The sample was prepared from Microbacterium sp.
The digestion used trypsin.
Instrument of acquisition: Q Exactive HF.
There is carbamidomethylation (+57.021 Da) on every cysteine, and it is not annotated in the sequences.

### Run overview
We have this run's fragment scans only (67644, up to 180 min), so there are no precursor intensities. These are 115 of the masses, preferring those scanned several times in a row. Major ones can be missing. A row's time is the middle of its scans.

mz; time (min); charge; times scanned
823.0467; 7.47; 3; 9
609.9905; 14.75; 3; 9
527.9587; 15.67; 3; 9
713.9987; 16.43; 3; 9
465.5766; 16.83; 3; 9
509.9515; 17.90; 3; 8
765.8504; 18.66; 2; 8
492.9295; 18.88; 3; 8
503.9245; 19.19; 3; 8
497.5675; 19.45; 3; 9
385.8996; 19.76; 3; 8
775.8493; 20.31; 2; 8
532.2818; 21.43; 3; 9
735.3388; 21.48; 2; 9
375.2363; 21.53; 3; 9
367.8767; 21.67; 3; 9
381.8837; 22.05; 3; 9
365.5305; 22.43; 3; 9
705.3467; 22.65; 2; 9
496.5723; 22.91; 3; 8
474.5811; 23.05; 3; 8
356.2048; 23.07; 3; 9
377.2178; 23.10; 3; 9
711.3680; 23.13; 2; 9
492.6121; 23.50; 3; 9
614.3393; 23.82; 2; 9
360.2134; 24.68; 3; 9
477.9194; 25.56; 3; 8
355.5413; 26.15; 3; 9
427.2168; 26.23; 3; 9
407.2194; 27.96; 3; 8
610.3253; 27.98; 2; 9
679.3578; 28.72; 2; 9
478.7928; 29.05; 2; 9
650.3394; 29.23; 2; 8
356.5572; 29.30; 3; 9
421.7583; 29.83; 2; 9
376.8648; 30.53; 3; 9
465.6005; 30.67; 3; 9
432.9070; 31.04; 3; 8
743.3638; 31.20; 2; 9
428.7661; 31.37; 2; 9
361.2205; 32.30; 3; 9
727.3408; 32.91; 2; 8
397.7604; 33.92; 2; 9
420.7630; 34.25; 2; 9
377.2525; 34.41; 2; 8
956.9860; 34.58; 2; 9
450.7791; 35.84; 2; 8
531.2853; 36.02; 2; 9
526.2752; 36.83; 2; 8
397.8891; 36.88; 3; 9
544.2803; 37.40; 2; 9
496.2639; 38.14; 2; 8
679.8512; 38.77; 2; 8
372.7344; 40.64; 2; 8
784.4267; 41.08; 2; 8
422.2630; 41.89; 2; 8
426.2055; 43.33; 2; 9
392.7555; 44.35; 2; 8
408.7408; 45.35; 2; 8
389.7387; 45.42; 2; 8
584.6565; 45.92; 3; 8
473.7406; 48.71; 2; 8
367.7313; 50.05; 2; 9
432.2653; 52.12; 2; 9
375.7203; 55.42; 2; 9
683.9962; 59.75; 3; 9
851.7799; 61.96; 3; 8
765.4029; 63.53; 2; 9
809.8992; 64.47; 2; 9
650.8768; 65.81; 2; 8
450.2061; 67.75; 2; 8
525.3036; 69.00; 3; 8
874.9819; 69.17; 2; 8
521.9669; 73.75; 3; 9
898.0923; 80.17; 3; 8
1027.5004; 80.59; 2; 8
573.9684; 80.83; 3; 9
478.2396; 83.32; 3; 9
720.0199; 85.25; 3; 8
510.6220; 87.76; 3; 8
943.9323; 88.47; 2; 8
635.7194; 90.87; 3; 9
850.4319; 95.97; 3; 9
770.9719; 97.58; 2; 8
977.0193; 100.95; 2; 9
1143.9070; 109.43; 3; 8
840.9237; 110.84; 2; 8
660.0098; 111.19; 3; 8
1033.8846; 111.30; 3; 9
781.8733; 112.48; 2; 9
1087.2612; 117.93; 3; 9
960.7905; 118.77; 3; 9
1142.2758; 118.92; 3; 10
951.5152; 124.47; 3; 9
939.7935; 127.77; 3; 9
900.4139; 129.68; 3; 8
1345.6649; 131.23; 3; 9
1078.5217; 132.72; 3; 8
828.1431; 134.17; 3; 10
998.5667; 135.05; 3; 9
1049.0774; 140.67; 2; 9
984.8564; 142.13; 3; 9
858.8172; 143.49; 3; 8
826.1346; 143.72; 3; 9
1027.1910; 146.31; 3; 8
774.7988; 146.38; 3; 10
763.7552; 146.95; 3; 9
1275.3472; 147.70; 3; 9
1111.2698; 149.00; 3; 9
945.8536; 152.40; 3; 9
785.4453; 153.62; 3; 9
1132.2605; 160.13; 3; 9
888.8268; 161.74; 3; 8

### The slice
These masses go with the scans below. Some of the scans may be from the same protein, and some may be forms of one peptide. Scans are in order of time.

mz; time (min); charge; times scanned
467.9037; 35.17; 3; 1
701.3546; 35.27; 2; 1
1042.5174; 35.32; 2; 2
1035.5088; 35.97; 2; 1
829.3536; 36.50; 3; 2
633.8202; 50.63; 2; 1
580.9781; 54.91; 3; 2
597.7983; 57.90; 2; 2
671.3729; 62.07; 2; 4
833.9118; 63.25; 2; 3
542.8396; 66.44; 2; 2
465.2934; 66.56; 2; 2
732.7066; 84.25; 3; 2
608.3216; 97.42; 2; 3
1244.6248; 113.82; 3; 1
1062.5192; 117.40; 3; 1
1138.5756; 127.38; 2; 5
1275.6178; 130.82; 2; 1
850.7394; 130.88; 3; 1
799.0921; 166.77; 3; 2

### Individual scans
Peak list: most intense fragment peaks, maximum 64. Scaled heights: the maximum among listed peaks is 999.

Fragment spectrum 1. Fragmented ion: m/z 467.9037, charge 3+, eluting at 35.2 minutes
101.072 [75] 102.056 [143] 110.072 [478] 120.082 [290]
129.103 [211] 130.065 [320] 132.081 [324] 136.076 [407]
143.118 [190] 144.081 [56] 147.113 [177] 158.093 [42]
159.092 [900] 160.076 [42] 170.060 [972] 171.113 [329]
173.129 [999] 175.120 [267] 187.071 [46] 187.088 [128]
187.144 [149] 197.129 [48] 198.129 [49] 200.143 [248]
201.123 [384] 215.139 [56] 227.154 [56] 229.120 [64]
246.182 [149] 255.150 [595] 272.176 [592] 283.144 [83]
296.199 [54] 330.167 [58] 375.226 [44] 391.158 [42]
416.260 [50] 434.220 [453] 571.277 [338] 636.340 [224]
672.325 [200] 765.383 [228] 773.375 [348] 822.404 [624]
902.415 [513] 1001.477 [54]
Identified fragments: 175.120 = y1; 434.220 = y4; 571.277 = y5; 672.325 = y6; 773.375 = y7; 902.415 = y8; 1001.477 = y9; 158.093 = y1-NH3; 272.176 = a2; 330.167 = int TVE; 102.056 = E immonium; 110.072 = H immonium; 159.092 = W immonium
Assignment: WLTVETTHGAMR
Est. probability: 99%
Also possible: none close
Apparently also in the isolation window: LGEGGFEVK, charge 2, m/z 468.25; its peaks: 147.113 = y1; 171.113 = b2; 246.182 = y2; 375.226 = y3; 636.340 = y6; 765.383 = y7; 822.404 = y8

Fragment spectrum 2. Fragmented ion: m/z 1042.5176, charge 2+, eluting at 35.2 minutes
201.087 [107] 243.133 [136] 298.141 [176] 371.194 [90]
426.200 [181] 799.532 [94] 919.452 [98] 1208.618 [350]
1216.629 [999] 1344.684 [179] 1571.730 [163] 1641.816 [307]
Identified fragments: 919.452 = y9; 1216.629 = y12; 1344.684 = y13; 1641.816 = y16; 243.133 = b2; 201.087 = int EA; 298.141 = int AEP; 426.200 = int PAEQ
Assignment: LEAEPAEQPSLTSAQQGTAR
Est. probability: 90%
Also possible: none close

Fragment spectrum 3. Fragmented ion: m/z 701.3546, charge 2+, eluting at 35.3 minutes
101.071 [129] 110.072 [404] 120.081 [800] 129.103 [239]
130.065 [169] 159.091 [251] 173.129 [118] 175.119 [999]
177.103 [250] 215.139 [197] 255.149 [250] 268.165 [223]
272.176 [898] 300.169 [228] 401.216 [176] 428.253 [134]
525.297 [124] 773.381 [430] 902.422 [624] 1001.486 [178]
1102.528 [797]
Same neutral mass as scan 1, at another charge and at about the same time. Recurring here: that scan's y1, y7, y8 and y9.
Identified fragments: 175.119 = y1; 773.381 = y7; 902.422 = y8; 1001.486 = y9; 1102.528 = y10; 300.169 = b2; 401.216 = b3; 272.176 = a2; 215.139 = int LT; 110.072 = H immonium; 159.091 = W immonium
Assignment: WLTVETTHGAMR
Est. probability: 90%
Also possible: none close

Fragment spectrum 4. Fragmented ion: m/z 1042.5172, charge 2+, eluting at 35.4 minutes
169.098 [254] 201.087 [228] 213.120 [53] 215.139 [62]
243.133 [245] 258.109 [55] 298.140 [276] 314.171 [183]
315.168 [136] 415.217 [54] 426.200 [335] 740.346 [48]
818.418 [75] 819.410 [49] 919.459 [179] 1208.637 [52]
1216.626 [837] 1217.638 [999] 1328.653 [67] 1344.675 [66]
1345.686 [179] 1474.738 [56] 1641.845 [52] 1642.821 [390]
The same precursor as scan 2 and at about the same time. Recurring here: scan 2's b2, y9, y12, y13 and y16.
Identified fragments: 818.418 = y8; 919.459 = y9; 1216.626 = y12; 1344.675 = y13; 1641.845 = y16; 243.133 = b2; 314.171 = b3; 740.346 = b7; 215.139 = a2; 298.140 = int AEP; 426.200 = int PAEQ; 1217.638 = y12 13C
Assignment: LEAEPAEQPSLTSAQQGTAR
Est. probability: 90%
Also possible: none close

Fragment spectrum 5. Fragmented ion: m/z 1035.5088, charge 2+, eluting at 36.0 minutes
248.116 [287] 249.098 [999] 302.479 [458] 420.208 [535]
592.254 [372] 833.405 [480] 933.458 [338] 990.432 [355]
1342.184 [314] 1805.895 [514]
Identified fragments: 420.208 = y4; 592.254 = y6; 833.405 = y8; 248.116 = b2-H2O; 249.098 = b2-NH3
Assignment: QHGGETNTSLIVLQGDGSEK
Est. probability: 60%
Also possible: none close
From: Amino acid ABC transporter permease (PWF71_05925, A0AAJ5VDF5, Microbacterium maritypicum), if the peptide is right

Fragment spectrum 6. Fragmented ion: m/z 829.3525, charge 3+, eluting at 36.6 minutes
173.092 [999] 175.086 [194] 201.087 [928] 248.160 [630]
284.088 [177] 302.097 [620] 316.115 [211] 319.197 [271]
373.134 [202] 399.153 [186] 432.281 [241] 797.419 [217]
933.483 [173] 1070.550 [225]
Identified fragments: 248.160 = y2; 319.197 = y3; 432.281 = y4; 933.483 = y9; 1070.550 = y10; 201.087 = b2; 316.115 = b3; 373.134 = b4; 173.092 = a2; 284.088 = int EDG-H2O; 302.097 = int EDG; 399.153 = int PADD
Assignment: AEDGENPADDTADDHTVADDIATK
Est. probability: 90%
Also possible: none close

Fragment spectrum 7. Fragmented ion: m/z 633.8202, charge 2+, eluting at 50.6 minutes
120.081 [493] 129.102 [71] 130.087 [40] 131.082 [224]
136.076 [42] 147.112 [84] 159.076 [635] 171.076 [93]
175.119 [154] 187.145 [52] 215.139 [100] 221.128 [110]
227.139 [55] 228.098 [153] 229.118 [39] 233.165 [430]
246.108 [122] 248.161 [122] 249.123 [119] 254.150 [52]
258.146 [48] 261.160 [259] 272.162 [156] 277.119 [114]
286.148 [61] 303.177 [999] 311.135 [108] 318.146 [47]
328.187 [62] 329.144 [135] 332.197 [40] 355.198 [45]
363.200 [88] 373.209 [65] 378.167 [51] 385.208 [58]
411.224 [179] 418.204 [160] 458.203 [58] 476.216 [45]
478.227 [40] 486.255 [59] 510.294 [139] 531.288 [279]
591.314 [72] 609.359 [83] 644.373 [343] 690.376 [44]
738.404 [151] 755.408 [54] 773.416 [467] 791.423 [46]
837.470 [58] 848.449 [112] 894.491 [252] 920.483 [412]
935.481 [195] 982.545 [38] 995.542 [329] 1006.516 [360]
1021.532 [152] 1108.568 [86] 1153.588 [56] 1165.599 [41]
Identified fragments: 175.119 = y1; 303.177 = y2; 418.204 = y3; 531.288 = y4; 644.373 = y5; 773.416 = y6; 920.483 = y7; 1021.532 = y8; 1108.568 = y9; 159.076 = b2; 246.108 = b3; 286.148 = y2-NH3; 755.408 = y6-H2O; 228.098 = b3-H2O; 329.144 = b4-H2O; 476.216 = b5-H2O; 131.082 = a2; 221.128 = int TF-CO; 229.118 = int ID; 249.123 = int TF; 277.119 = int FE; 378.167 = int TFE; 120.081 = F immonium
Assignment: TGSTFEIIDQR
Est. probability: 99%
Also possible: none close
From: FHA domain-containing protein (NMQ05_07060, A0ACD4B9E2, Microbacterium maritypicum)
Apparently also in the isolation window: IFASGTVLDTSR, charge 2, m/z 633.84; its peaks: 261.160 = b2; 332.197 = b3; 363.200 = y3; 478.227 = y4; 591.314 = y5; 690.376 = y6; 791.423 = y7; 848.449 = y8; 935.481 = y9; 1006.516 = y10; 1153.588 = y11

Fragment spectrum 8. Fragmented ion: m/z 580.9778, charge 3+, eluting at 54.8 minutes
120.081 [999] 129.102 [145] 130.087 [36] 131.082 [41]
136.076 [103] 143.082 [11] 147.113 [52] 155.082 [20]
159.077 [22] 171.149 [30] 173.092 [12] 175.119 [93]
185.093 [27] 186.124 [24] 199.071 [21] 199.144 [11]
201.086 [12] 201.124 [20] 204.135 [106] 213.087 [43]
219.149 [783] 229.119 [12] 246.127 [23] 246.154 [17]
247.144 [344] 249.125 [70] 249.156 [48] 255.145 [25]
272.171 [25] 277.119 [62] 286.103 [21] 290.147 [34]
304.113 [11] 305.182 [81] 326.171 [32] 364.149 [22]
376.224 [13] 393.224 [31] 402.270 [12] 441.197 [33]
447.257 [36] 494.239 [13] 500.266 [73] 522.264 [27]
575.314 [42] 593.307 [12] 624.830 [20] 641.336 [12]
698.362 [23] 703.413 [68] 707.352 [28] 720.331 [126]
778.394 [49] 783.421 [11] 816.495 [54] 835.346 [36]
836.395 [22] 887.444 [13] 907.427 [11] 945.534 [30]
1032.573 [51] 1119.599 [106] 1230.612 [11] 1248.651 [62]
Identified fragments: 147.113 = y1; 204.135 = y2; 305.182 = y3; 376.224 = y4; 447.257 = y5; 575.314 = y6; 703.413 = y7; 816.495 = y8; 945.534 = y9; 1032.573 = y10; 1119.599 = y11; 1248.651 = y12; 624.830 = y12++; 698.362 = y13++; 247.144 = b2; 129.102 = y1-H2O; 130.087 = y1-NH3; 186.124 = y2-H2O; 1230.612 = y12-H2O; 907.427 = b8-H2O; 219.149 = a2; 131.082 = int TG-CO; 143.082 = int AA; 155.082 = int AT-H2O; 159.077 = int TG; 171.149 = int VV-CO; 173.092 = int AT; 199.144 = int VV; 249.125 = int FE-CO; 277.119 = int FE; 286.103 = int ESS-H2O; 304.113 = int ESS; 364.149 = int FES; 120.081 = F immonium
Assignment: FVVFESSELKQAATGK
Est. probability: 99%
Also possible: none close

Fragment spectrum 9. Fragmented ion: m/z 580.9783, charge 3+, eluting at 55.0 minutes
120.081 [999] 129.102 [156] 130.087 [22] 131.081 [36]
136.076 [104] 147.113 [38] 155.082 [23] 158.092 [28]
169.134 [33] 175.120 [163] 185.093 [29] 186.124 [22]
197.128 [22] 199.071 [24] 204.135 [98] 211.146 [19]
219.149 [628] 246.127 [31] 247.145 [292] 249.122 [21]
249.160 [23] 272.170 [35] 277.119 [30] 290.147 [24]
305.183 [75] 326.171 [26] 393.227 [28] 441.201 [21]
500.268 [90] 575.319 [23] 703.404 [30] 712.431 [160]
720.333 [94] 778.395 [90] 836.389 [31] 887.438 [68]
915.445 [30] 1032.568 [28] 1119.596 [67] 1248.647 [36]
The same precursor as scan 8 and at about the same time. Recurring here: that scan's y1, y2, y3, y6, y7, y10, y11 and y12.
Identified fragments: 147.113 = y1; 204.135 = y2; 305.183 = y3; 575.319 = y6; 703.404 = y7; 1032.568 = y10; 1119.596 = y11; 1248.647 = y12; 247.145 = b2; 129.102 = y1-H2O; 130.087 = y1-NH3; 186.124 = y2-H2O; 219.149 = a2; 249.122 = int FE-CO; 277.119 = int FE; 120.081 = F immonium
Assignment: FVVFESSELKQAATGK
Est. probability: 99%
Also possible: none close

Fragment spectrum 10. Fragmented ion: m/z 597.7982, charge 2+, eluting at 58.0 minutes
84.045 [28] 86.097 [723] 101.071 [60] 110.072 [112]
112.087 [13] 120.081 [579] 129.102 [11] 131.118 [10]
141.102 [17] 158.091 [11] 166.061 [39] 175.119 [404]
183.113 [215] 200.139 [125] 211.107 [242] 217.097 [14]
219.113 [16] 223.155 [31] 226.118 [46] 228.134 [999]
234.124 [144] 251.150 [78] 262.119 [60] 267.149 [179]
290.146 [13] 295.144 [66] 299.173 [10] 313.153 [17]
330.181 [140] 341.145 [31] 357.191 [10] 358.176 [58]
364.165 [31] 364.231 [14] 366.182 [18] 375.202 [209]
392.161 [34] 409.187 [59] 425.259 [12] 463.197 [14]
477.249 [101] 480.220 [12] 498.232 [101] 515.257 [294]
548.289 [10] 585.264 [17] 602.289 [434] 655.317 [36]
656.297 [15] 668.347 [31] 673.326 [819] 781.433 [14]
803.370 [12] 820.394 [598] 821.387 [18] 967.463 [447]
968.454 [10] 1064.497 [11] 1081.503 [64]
Identified fragments: 175.119 = y1; 290.146 = y2; 515.257 = y4; 602.289 = y5; 673.326 = y6; 820.394 = y7; 967.463 = y8; 1081.503 = y9; 228.134 = b2; 375.202 = b3; 158.091 = y1-NH3; 498.232 = y4-NH3; 585.264 = y5-NH3; 655.317 = y6-H2O; 656.297 = y6-NH3; 803.370 = y7-NH3; 211.107 = b2-NH3; 357.191 = b3-H2O; 358.176 = b3-NH3; 200.139 = a2; 219.113 = int FA; 226.118 = int PQ; 234.124 = int NF-CO; 262.119 = int NF; 267.149 = int FF-CO; 295.144 = int FF; 313.153 = int SPQ; 341.145 = int PQD; 366.182 = int FFA; 409.187 = int NFF; 480.220 = int NFFA; 84.045 = Q-NH3 immonium; 86.097 = L/I immonium; 101.071 = Q immonium; 112.087 = R-NH3 immonium; 120.081 = F immonium
Assignment: LNFFASPQDR
Est. probability: 99%
Also possible: none close

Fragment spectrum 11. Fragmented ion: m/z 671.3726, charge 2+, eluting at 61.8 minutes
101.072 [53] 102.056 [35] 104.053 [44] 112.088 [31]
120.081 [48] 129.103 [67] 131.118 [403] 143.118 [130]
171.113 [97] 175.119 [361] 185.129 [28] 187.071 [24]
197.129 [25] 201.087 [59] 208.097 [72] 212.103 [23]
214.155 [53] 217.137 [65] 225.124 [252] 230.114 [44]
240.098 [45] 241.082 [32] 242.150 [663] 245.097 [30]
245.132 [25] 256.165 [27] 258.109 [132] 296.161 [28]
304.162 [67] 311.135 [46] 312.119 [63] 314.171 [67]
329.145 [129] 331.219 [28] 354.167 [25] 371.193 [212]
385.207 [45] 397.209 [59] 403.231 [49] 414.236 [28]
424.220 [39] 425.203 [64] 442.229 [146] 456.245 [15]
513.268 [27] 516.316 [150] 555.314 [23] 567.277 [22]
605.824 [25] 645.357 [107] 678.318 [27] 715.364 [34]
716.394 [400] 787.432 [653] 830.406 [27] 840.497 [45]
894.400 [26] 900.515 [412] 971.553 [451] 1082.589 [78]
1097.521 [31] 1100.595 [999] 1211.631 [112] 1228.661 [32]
Identified fragments: 175.119 = y1; 304.162 = y2; 403.231 = y3; 516.316 = y4; 645.357 = y5; 716.394 = y6; 787.432 = y7; 900.515 = y8; 971.553 = y9; 1100.595 = y10; 1228.661 = y11; 242.150 = b2; 371.193 = b3; 442.229 = b4; 555.314 = b5; 1082.589 = y10-H2O; 1211.631 = y11-NH3; 605.824 = y11-H2O++; 225.124 = b2-NH3; 354.167 = b3-NH3; 424.220 = b4-H2O; 425.203 = b4-NH3; 214.155 = a2; 414.236 = a4; 185.129 = int AL; 201.087 = int EA; 230.114 = int QE-CO; 240.098 = int QE-H2O; 256.165 = int ALA; 258.109 = int QE; 296.161 = int EAL-H2O; 311.135 = int QEA-H2O; 314.171 = int EAL; 329.145 = int QEA; 385.207 = int EALA; 101.072 = Q immonium; 102.056 = E immonium; 112.088 = R-NH3 immonium
Assignment: IQEALAAELVER
Est. probability: 99%
Also possible: none close

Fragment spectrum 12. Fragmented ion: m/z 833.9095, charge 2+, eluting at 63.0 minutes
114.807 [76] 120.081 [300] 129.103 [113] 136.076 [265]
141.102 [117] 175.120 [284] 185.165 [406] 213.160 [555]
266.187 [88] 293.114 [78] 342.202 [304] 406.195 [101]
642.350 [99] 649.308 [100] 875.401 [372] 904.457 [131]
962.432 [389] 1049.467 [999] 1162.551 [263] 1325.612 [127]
Identified fragments: 175.120 = y1; 649.308 = y5; 875.401 = y7; 962.432 = y8; 1049.467 = y9; 1162.551 = y10; 1325.612 = y11; 213.160 = b2; 342.202 = b3; 185.165 = a2; 293.114 = int EY; 406.195 = int LEY; 136.076 = Y immonium
Assignment: VLEYLSSPEW[Oxidation]ANSR
Est. probability: 70%
Also possible: none close

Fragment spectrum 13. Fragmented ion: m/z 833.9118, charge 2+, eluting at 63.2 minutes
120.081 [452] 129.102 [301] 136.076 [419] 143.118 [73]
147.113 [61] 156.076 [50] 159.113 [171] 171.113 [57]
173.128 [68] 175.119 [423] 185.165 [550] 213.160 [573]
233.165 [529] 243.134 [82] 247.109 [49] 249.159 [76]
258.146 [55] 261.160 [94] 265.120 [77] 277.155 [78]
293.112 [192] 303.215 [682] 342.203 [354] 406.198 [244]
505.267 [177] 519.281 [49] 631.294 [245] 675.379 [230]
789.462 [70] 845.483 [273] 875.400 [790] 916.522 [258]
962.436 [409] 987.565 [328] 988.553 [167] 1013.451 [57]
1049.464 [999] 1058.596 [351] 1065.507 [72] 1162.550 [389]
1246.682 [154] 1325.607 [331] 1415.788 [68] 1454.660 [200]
Identified fragments: 175.119 = y1; 875.400 = y7; 962.436 = y8; 1049.464 = y9; 1162.550 = y10; 1325.607 = y11; 1454.660 = y12; 213.160 = b2; 342.203 = b3; 505.267 = b4; 631.294 = y5-H2O; 185.165 = a2; 243.134 = int LE; 249.159 = int YL-CO; 265.120 = int EY-CO; 277.155 = int YL; 293.112 = int EY; 406.198 = int LEY; 519.281 = int LEYL; 136.076 = Y immonium
Assignment: VLEYLSSPEW[Oxidation]ANSR
Est. probability: 70%
Also possible: none close

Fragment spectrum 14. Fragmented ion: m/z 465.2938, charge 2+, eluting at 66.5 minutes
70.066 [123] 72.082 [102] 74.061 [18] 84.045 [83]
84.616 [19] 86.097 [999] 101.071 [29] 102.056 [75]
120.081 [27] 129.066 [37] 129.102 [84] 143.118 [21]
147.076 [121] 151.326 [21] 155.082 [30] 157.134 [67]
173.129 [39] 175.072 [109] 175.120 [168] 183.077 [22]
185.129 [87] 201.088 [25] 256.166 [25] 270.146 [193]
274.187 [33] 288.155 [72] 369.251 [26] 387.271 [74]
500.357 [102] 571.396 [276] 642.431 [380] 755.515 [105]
Identified fragments: 175.120 = y1; 274.187 = y2; 387.271 = y3; 500.357 = y4; 571.396 = y5; 642.431 = y6; 755.515 = y7; 175.072 = b2; 288.155 = b3; 270.146 = b3-H2O; 147.076 = a2; 157.134 = int LA-CO; 185.129 = int LA; 256.166 = int LAA; 369.251 = int LAAL; 72.082 = V immonium; 86.097 = L/I immonium
Assignment: SSLAALLVR
Est. probability: 99%
Also possible: none close

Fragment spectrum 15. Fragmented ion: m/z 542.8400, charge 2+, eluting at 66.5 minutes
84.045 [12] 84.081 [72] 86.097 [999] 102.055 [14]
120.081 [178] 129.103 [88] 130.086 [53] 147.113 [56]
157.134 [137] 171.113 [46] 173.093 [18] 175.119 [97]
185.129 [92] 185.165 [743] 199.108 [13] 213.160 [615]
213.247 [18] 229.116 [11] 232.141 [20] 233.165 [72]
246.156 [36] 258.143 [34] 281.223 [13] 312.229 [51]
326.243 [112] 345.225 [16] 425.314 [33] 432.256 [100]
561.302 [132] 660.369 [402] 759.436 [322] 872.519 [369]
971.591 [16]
Identified fragments: 175.119 = y1; 232.141 = y2; 345.225 = y3; 432.256 = y4; 561.302 = y5; 660.369 = y6; 759.436 = y7; 872.519 = y8; 971.591 = y9; 213.160 = b2; 326.243 = b3; 425.314 = b4; 185.165 = a2; 171.113 = int LG; 229.116 = int VE; 258.143 = int SLG; 312.229 = int VIV; 84.045 = E-H2O immonium; 86.097 = L/I immonium; 102.055 = E immonium
Assignment: LVIVVESLGR
Est. probability: 99%
Also possible: none close

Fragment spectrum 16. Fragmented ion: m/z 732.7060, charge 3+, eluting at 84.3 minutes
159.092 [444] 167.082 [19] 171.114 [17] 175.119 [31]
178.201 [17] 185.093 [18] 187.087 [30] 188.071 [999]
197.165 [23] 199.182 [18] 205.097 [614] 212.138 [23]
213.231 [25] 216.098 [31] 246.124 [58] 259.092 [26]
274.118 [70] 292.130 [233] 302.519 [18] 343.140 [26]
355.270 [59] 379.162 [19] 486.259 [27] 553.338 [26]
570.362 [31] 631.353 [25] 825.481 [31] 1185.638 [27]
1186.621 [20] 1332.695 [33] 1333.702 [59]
Identified fragments: 205.097 = y1; 292.130 = y2; 379.162 = y3; 355.270 = b3; 570.362 = b5; 825.481 = b8; 1185.638 = b11; 1332.695 = b12; 187.087 = y1-H2O; 274.118 = y2-H2O; 553.338 = b5-NH3; 167.082 = int PS-H2O; 185.093 = int PS; 216.098 = int SQ; 259.092 = int EE; 486.259 = int KEEV; 159.092 = W immonium
Assignment: KLLSQPSASSWFKEEVSSW
Est. probability: 90%
Also possible: none close

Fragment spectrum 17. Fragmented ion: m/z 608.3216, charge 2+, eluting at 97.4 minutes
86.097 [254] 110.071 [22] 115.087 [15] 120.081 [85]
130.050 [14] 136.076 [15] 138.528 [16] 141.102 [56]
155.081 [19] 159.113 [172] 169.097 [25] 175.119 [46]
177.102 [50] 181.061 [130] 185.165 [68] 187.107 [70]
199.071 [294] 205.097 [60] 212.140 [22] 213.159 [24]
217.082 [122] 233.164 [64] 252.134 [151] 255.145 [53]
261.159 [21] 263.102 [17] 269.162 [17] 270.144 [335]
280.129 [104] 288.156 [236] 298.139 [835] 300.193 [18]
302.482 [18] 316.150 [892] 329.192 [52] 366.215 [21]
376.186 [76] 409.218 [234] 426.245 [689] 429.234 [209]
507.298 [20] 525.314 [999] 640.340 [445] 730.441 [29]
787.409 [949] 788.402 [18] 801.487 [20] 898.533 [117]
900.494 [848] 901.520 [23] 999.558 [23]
Identified fragments: 175.119 = y1; 329.192 = y3; 426.245 = y4; 525.314 = y5; 640.340 = y6; 787.409 = y7; 900.494 = y8; 999.558 = y9; 130.050 = b1; 217.082 = b2; 316.150 = b3; 429.234 = b4; 255.145 = y2-NH3; 409.218 = y4-NH3; 199.071 = b2-H2O; 298.139 = b3-H2O; 288.156 = a3; 155.081 = int PG; 159.113 = int SV-CO; 169.097 = int SV-H2O; 185.165 = int VL-CO; 187.107 = int SV; 213.159 = int VL; 233.164 = int LF-CO; 252.134 = int PGP; 261.159 = int LF; 263.102 = int FD; 300.193 = int SVL; 376.186 = int LFD; 86.097 = L/I immonium; 120.081 = F immonium
Assignment: [Acetyl]-SSVLFDVPGPR
Est. probability: 99%
Also possible: none close
From: Amino acid ABC transporter permease (PWF71_05925, A0AAJ5VDF5, Microbacterium maritypicum)

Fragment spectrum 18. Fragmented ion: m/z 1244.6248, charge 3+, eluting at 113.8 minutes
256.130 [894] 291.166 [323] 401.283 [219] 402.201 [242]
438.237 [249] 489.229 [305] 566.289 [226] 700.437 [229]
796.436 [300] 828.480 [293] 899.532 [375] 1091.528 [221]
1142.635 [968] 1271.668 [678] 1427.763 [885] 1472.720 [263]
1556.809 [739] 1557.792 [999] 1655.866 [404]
Identified fragments: 401.283 = y3; 700.437 = y6; 828.480 = y7; 899.532 = y8; 1142.635 = y10; 1271.668 = y11; 1427.763 = y13; 1556.809 = y14; 1655.866 = y15; 402.201 = b4; 489.229 = b5; 256.130 = b3-H2O
Assignment: TTAQSLTSNWNDLATESGAKVEGVEGWAQAVELLR
Est. probability: 90%
Also possible: none close

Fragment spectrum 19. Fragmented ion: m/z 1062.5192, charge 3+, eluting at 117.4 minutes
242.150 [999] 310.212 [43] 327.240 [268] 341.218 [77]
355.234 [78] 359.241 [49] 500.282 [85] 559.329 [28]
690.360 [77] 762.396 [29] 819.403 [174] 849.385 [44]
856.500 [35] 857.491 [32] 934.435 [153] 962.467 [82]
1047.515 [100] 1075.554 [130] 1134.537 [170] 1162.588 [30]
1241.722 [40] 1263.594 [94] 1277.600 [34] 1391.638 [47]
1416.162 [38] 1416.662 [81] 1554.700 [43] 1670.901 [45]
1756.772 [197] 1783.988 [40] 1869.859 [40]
Identified fragments: 359.241 = y3; 690.360 = y6; 819.403 = y7; 934.435 = y8; 1047.515 = y9; 1134.537 = y10; 1263.594 = y11; 1391.638 = y12; 1554.700 = y13; 1756.772 = y15; 1869.859 = y16; 1416.162 = y26++; 242.150 = b3; 355.234 = b4; 327.240 = a4; 1416.662 = y26++ 13C
Assignment: LGALPLSGDNGAHLISDYQESLDEMAEAIR
Est. probability: 90%
Also possible: none close
From: Cardiolipin synthase (cls, A0AAJ6AQ24, Microbacterium maritypicum)

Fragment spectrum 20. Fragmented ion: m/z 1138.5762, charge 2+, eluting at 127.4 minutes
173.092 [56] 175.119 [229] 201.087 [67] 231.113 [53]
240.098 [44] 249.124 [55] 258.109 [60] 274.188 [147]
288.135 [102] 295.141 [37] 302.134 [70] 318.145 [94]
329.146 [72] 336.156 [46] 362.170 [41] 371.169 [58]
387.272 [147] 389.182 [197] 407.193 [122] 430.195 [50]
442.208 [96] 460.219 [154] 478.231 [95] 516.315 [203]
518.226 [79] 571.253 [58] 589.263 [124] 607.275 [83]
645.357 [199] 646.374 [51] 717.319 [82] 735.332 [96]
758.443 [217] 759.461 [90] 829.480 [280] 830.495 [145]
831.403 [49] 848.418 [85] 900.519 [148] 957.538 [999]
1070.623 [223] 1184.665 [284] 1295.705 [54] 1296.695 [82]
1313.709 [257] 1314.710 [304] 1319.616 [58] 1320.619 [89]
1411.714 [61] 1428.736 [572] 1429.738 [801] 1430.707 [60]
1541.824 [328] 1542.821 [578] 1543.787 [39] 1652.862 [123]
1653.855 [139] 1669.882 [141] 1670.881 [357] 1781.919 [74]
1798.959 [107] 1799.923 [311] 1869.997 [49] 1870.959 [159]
Identified fragments: 175.119 = y1; 274.188 = y2; 387.272 = y3; 516.315 = y4; 645.357 = y5; 758.443 = y6; 829.480 = y7; 900.519 = y8; 957.538 = y9; 1070.623 = y10; 1184.665 = y11; 1313.709 = y12; 1428.736 = y13; 1541.824 = y14; 1669.882 = y15; 407.193 = b4; 478.231 = b5; 607.275 = b6; 735.332 = b7; 848.418 = b8; 1319.616 = b12; 1295.705 = y12-H2O; 1411.714 = y13-NH3; 1652.862 = y15-NH3; 288.135 = b3-H2O; 389.182 = b4-H2O; 460.219 = b5-H2O; 589.263 = b6-H2O; 717.319 = b7-H2O; 173.092 = int TA; 201.087 = int AE; 231.113 = int FT-H2O; 240.098 = int EQ-H2O; 249.124 = int FT; 258.109 = int EQ; 302.134 = int TAE; 318.145 = int SFT-H2O; 329.146 = int AEQ; 336.156 = int SFT; 430.195 = int TAEQ; 1314.710 = y12 13C; 1320.619 = b12 13C; 1429.738 = y13 13C; 1542.821 = y14 13C; 1653.855 = y15-NH3 13C
Assignment: ASFTAEQLDENIGAALEEIVR
Est. probability: 99%
Also possible: none close

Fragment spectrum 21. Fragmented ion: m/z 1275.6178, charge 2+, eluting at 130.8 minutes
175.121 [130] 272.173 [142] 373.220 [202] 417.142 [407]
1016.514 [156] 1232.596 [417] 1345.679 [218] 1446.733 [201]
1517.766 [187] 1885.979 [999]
Identified fragments: 175.121 = y1; 272.173 = y2; 373.220 = y3; 1016.514 = y8; 1232.596 = y10; 1345.679 = y11; 1446.733 = y12; 1517.766 = y13; 1885.979 = y17; 417.142 = b3
Assignment: DDWFTPSALATLTDQEWTVTPR
Est. probability: 90%
Also possible: none close

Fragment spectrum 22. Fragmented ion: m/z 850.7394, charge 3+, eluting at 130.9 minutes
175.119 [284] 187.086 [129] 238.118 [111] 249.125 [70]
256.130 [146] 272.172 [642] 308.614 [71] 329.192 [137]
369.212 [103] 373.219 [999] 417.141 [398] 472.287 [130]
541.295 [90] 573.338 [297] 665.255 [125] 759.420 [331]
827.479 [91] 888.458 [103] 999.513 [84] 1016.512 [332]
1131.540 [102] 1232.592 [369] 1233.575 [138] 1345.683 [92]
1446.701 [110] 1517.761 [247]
The same neutral mass as scan 21, in a different charge state and at about the same time. The peaks in common include scan 21's y1, y2, y3, y8, y10, y11, y12 and y13.
Identified fragments: 175.119 = y1; 272.172 = y2; 373.219 = y3; 472.287 = y4; 573.338 = y5; 759.420 = y6; 888.458 = y7; 1016.512 = y8; 1131.540 = y9; 1232.592 = y10; 1345.683 = y11; 1446.701 = y12; 1517.761 = y13; 417.141 = b3; 665.255 = b5; 238.118 = int PSA-H2O; 249.125 = int FT; 256.130 = int PSA; 369.212 = int PSAL; 541.295 = int PSALAT
Assignment: DDWFTPSALATLTDQEWTVTPR
Est. probability: 90%
Also possible: none close

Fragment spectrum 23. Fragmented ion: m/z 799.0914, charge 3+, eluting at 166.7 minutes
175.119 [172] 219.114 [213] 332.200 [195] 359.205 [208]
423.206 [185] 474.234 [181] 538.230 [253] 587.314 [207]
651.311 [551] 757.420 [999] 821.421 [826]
Identified fragments: 175.119 = y1; 423.206 = y3; 538.230 = y4; 651.311 = y5; 821.421 = y7; 219.114 = b2; 332.200 = b3; 359.205 = y3-CH4SO; 474.234 = y4-CH4SO; 587.314 = y5-CH4SO; 757.420 = y7-CH4SO
Assignment: FAILNPLTTFEDLVGILDTM[Oxidation]R
Est. probability: 90%
Also possible: none close

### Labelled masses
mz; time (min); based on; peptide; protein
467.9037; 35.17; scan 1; WLTVETTHGAMR; -
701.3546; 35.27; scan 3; WLTVETTHGAMR; -
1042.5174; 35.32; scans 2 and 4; LEAEPAEQPSLTSAQQGTAR; -
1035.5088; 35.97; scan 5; QHGGETNTSLIVLQGDGSEK (uncertain); Amino acid ABC transporter permease (A0AAJ5VDF5), if the peptide is right
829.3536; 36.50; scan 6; AEDGENPADDTADDHTVADDIATK; -
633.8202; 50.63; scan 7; TGSTFEIIDQR; FHA domain-containing protein (A0ACD4B9E2)
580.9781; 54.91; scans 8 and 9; FVVFESSELKQAATGK; -
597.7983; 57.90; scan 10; LNFFASPQDR; -
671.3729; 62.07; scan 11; IQEALAAELVER; -
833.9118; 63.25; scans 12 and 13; VLEYLSSPEW[Oxidation]ANSR (uncertain); -
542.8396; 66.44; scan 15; LVIVVESLGR; -
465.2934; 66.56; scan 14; SSLAALLVR; -
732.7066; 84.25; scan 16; KLLSQPSASSWFKEEVSSW; -
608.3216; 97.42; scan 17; [Acetyl]-SSVLFDVPGPR; Amino acid ABC transporter permease (A0AAJ5VDF5)
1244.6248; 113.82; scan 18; TTAQSLTSNWNDLATESGAKVEGVEGWAQAVELLR; -
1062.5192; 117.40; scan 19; LGALPLSGDNGAHLISDYQESLDEMAEAIR; cls
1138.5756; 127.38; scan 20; ASFTAEQLDENIGAALEEIVR; -
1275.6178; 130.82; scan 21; DDWFTPSALATLTDQEWTVTPR; -
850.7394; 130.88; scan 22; DDWFTPSALATLTDQEWTVTPR; -
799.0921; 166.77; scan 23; FAILNPLTTFEDLVGILDTM[Oxidation]R; -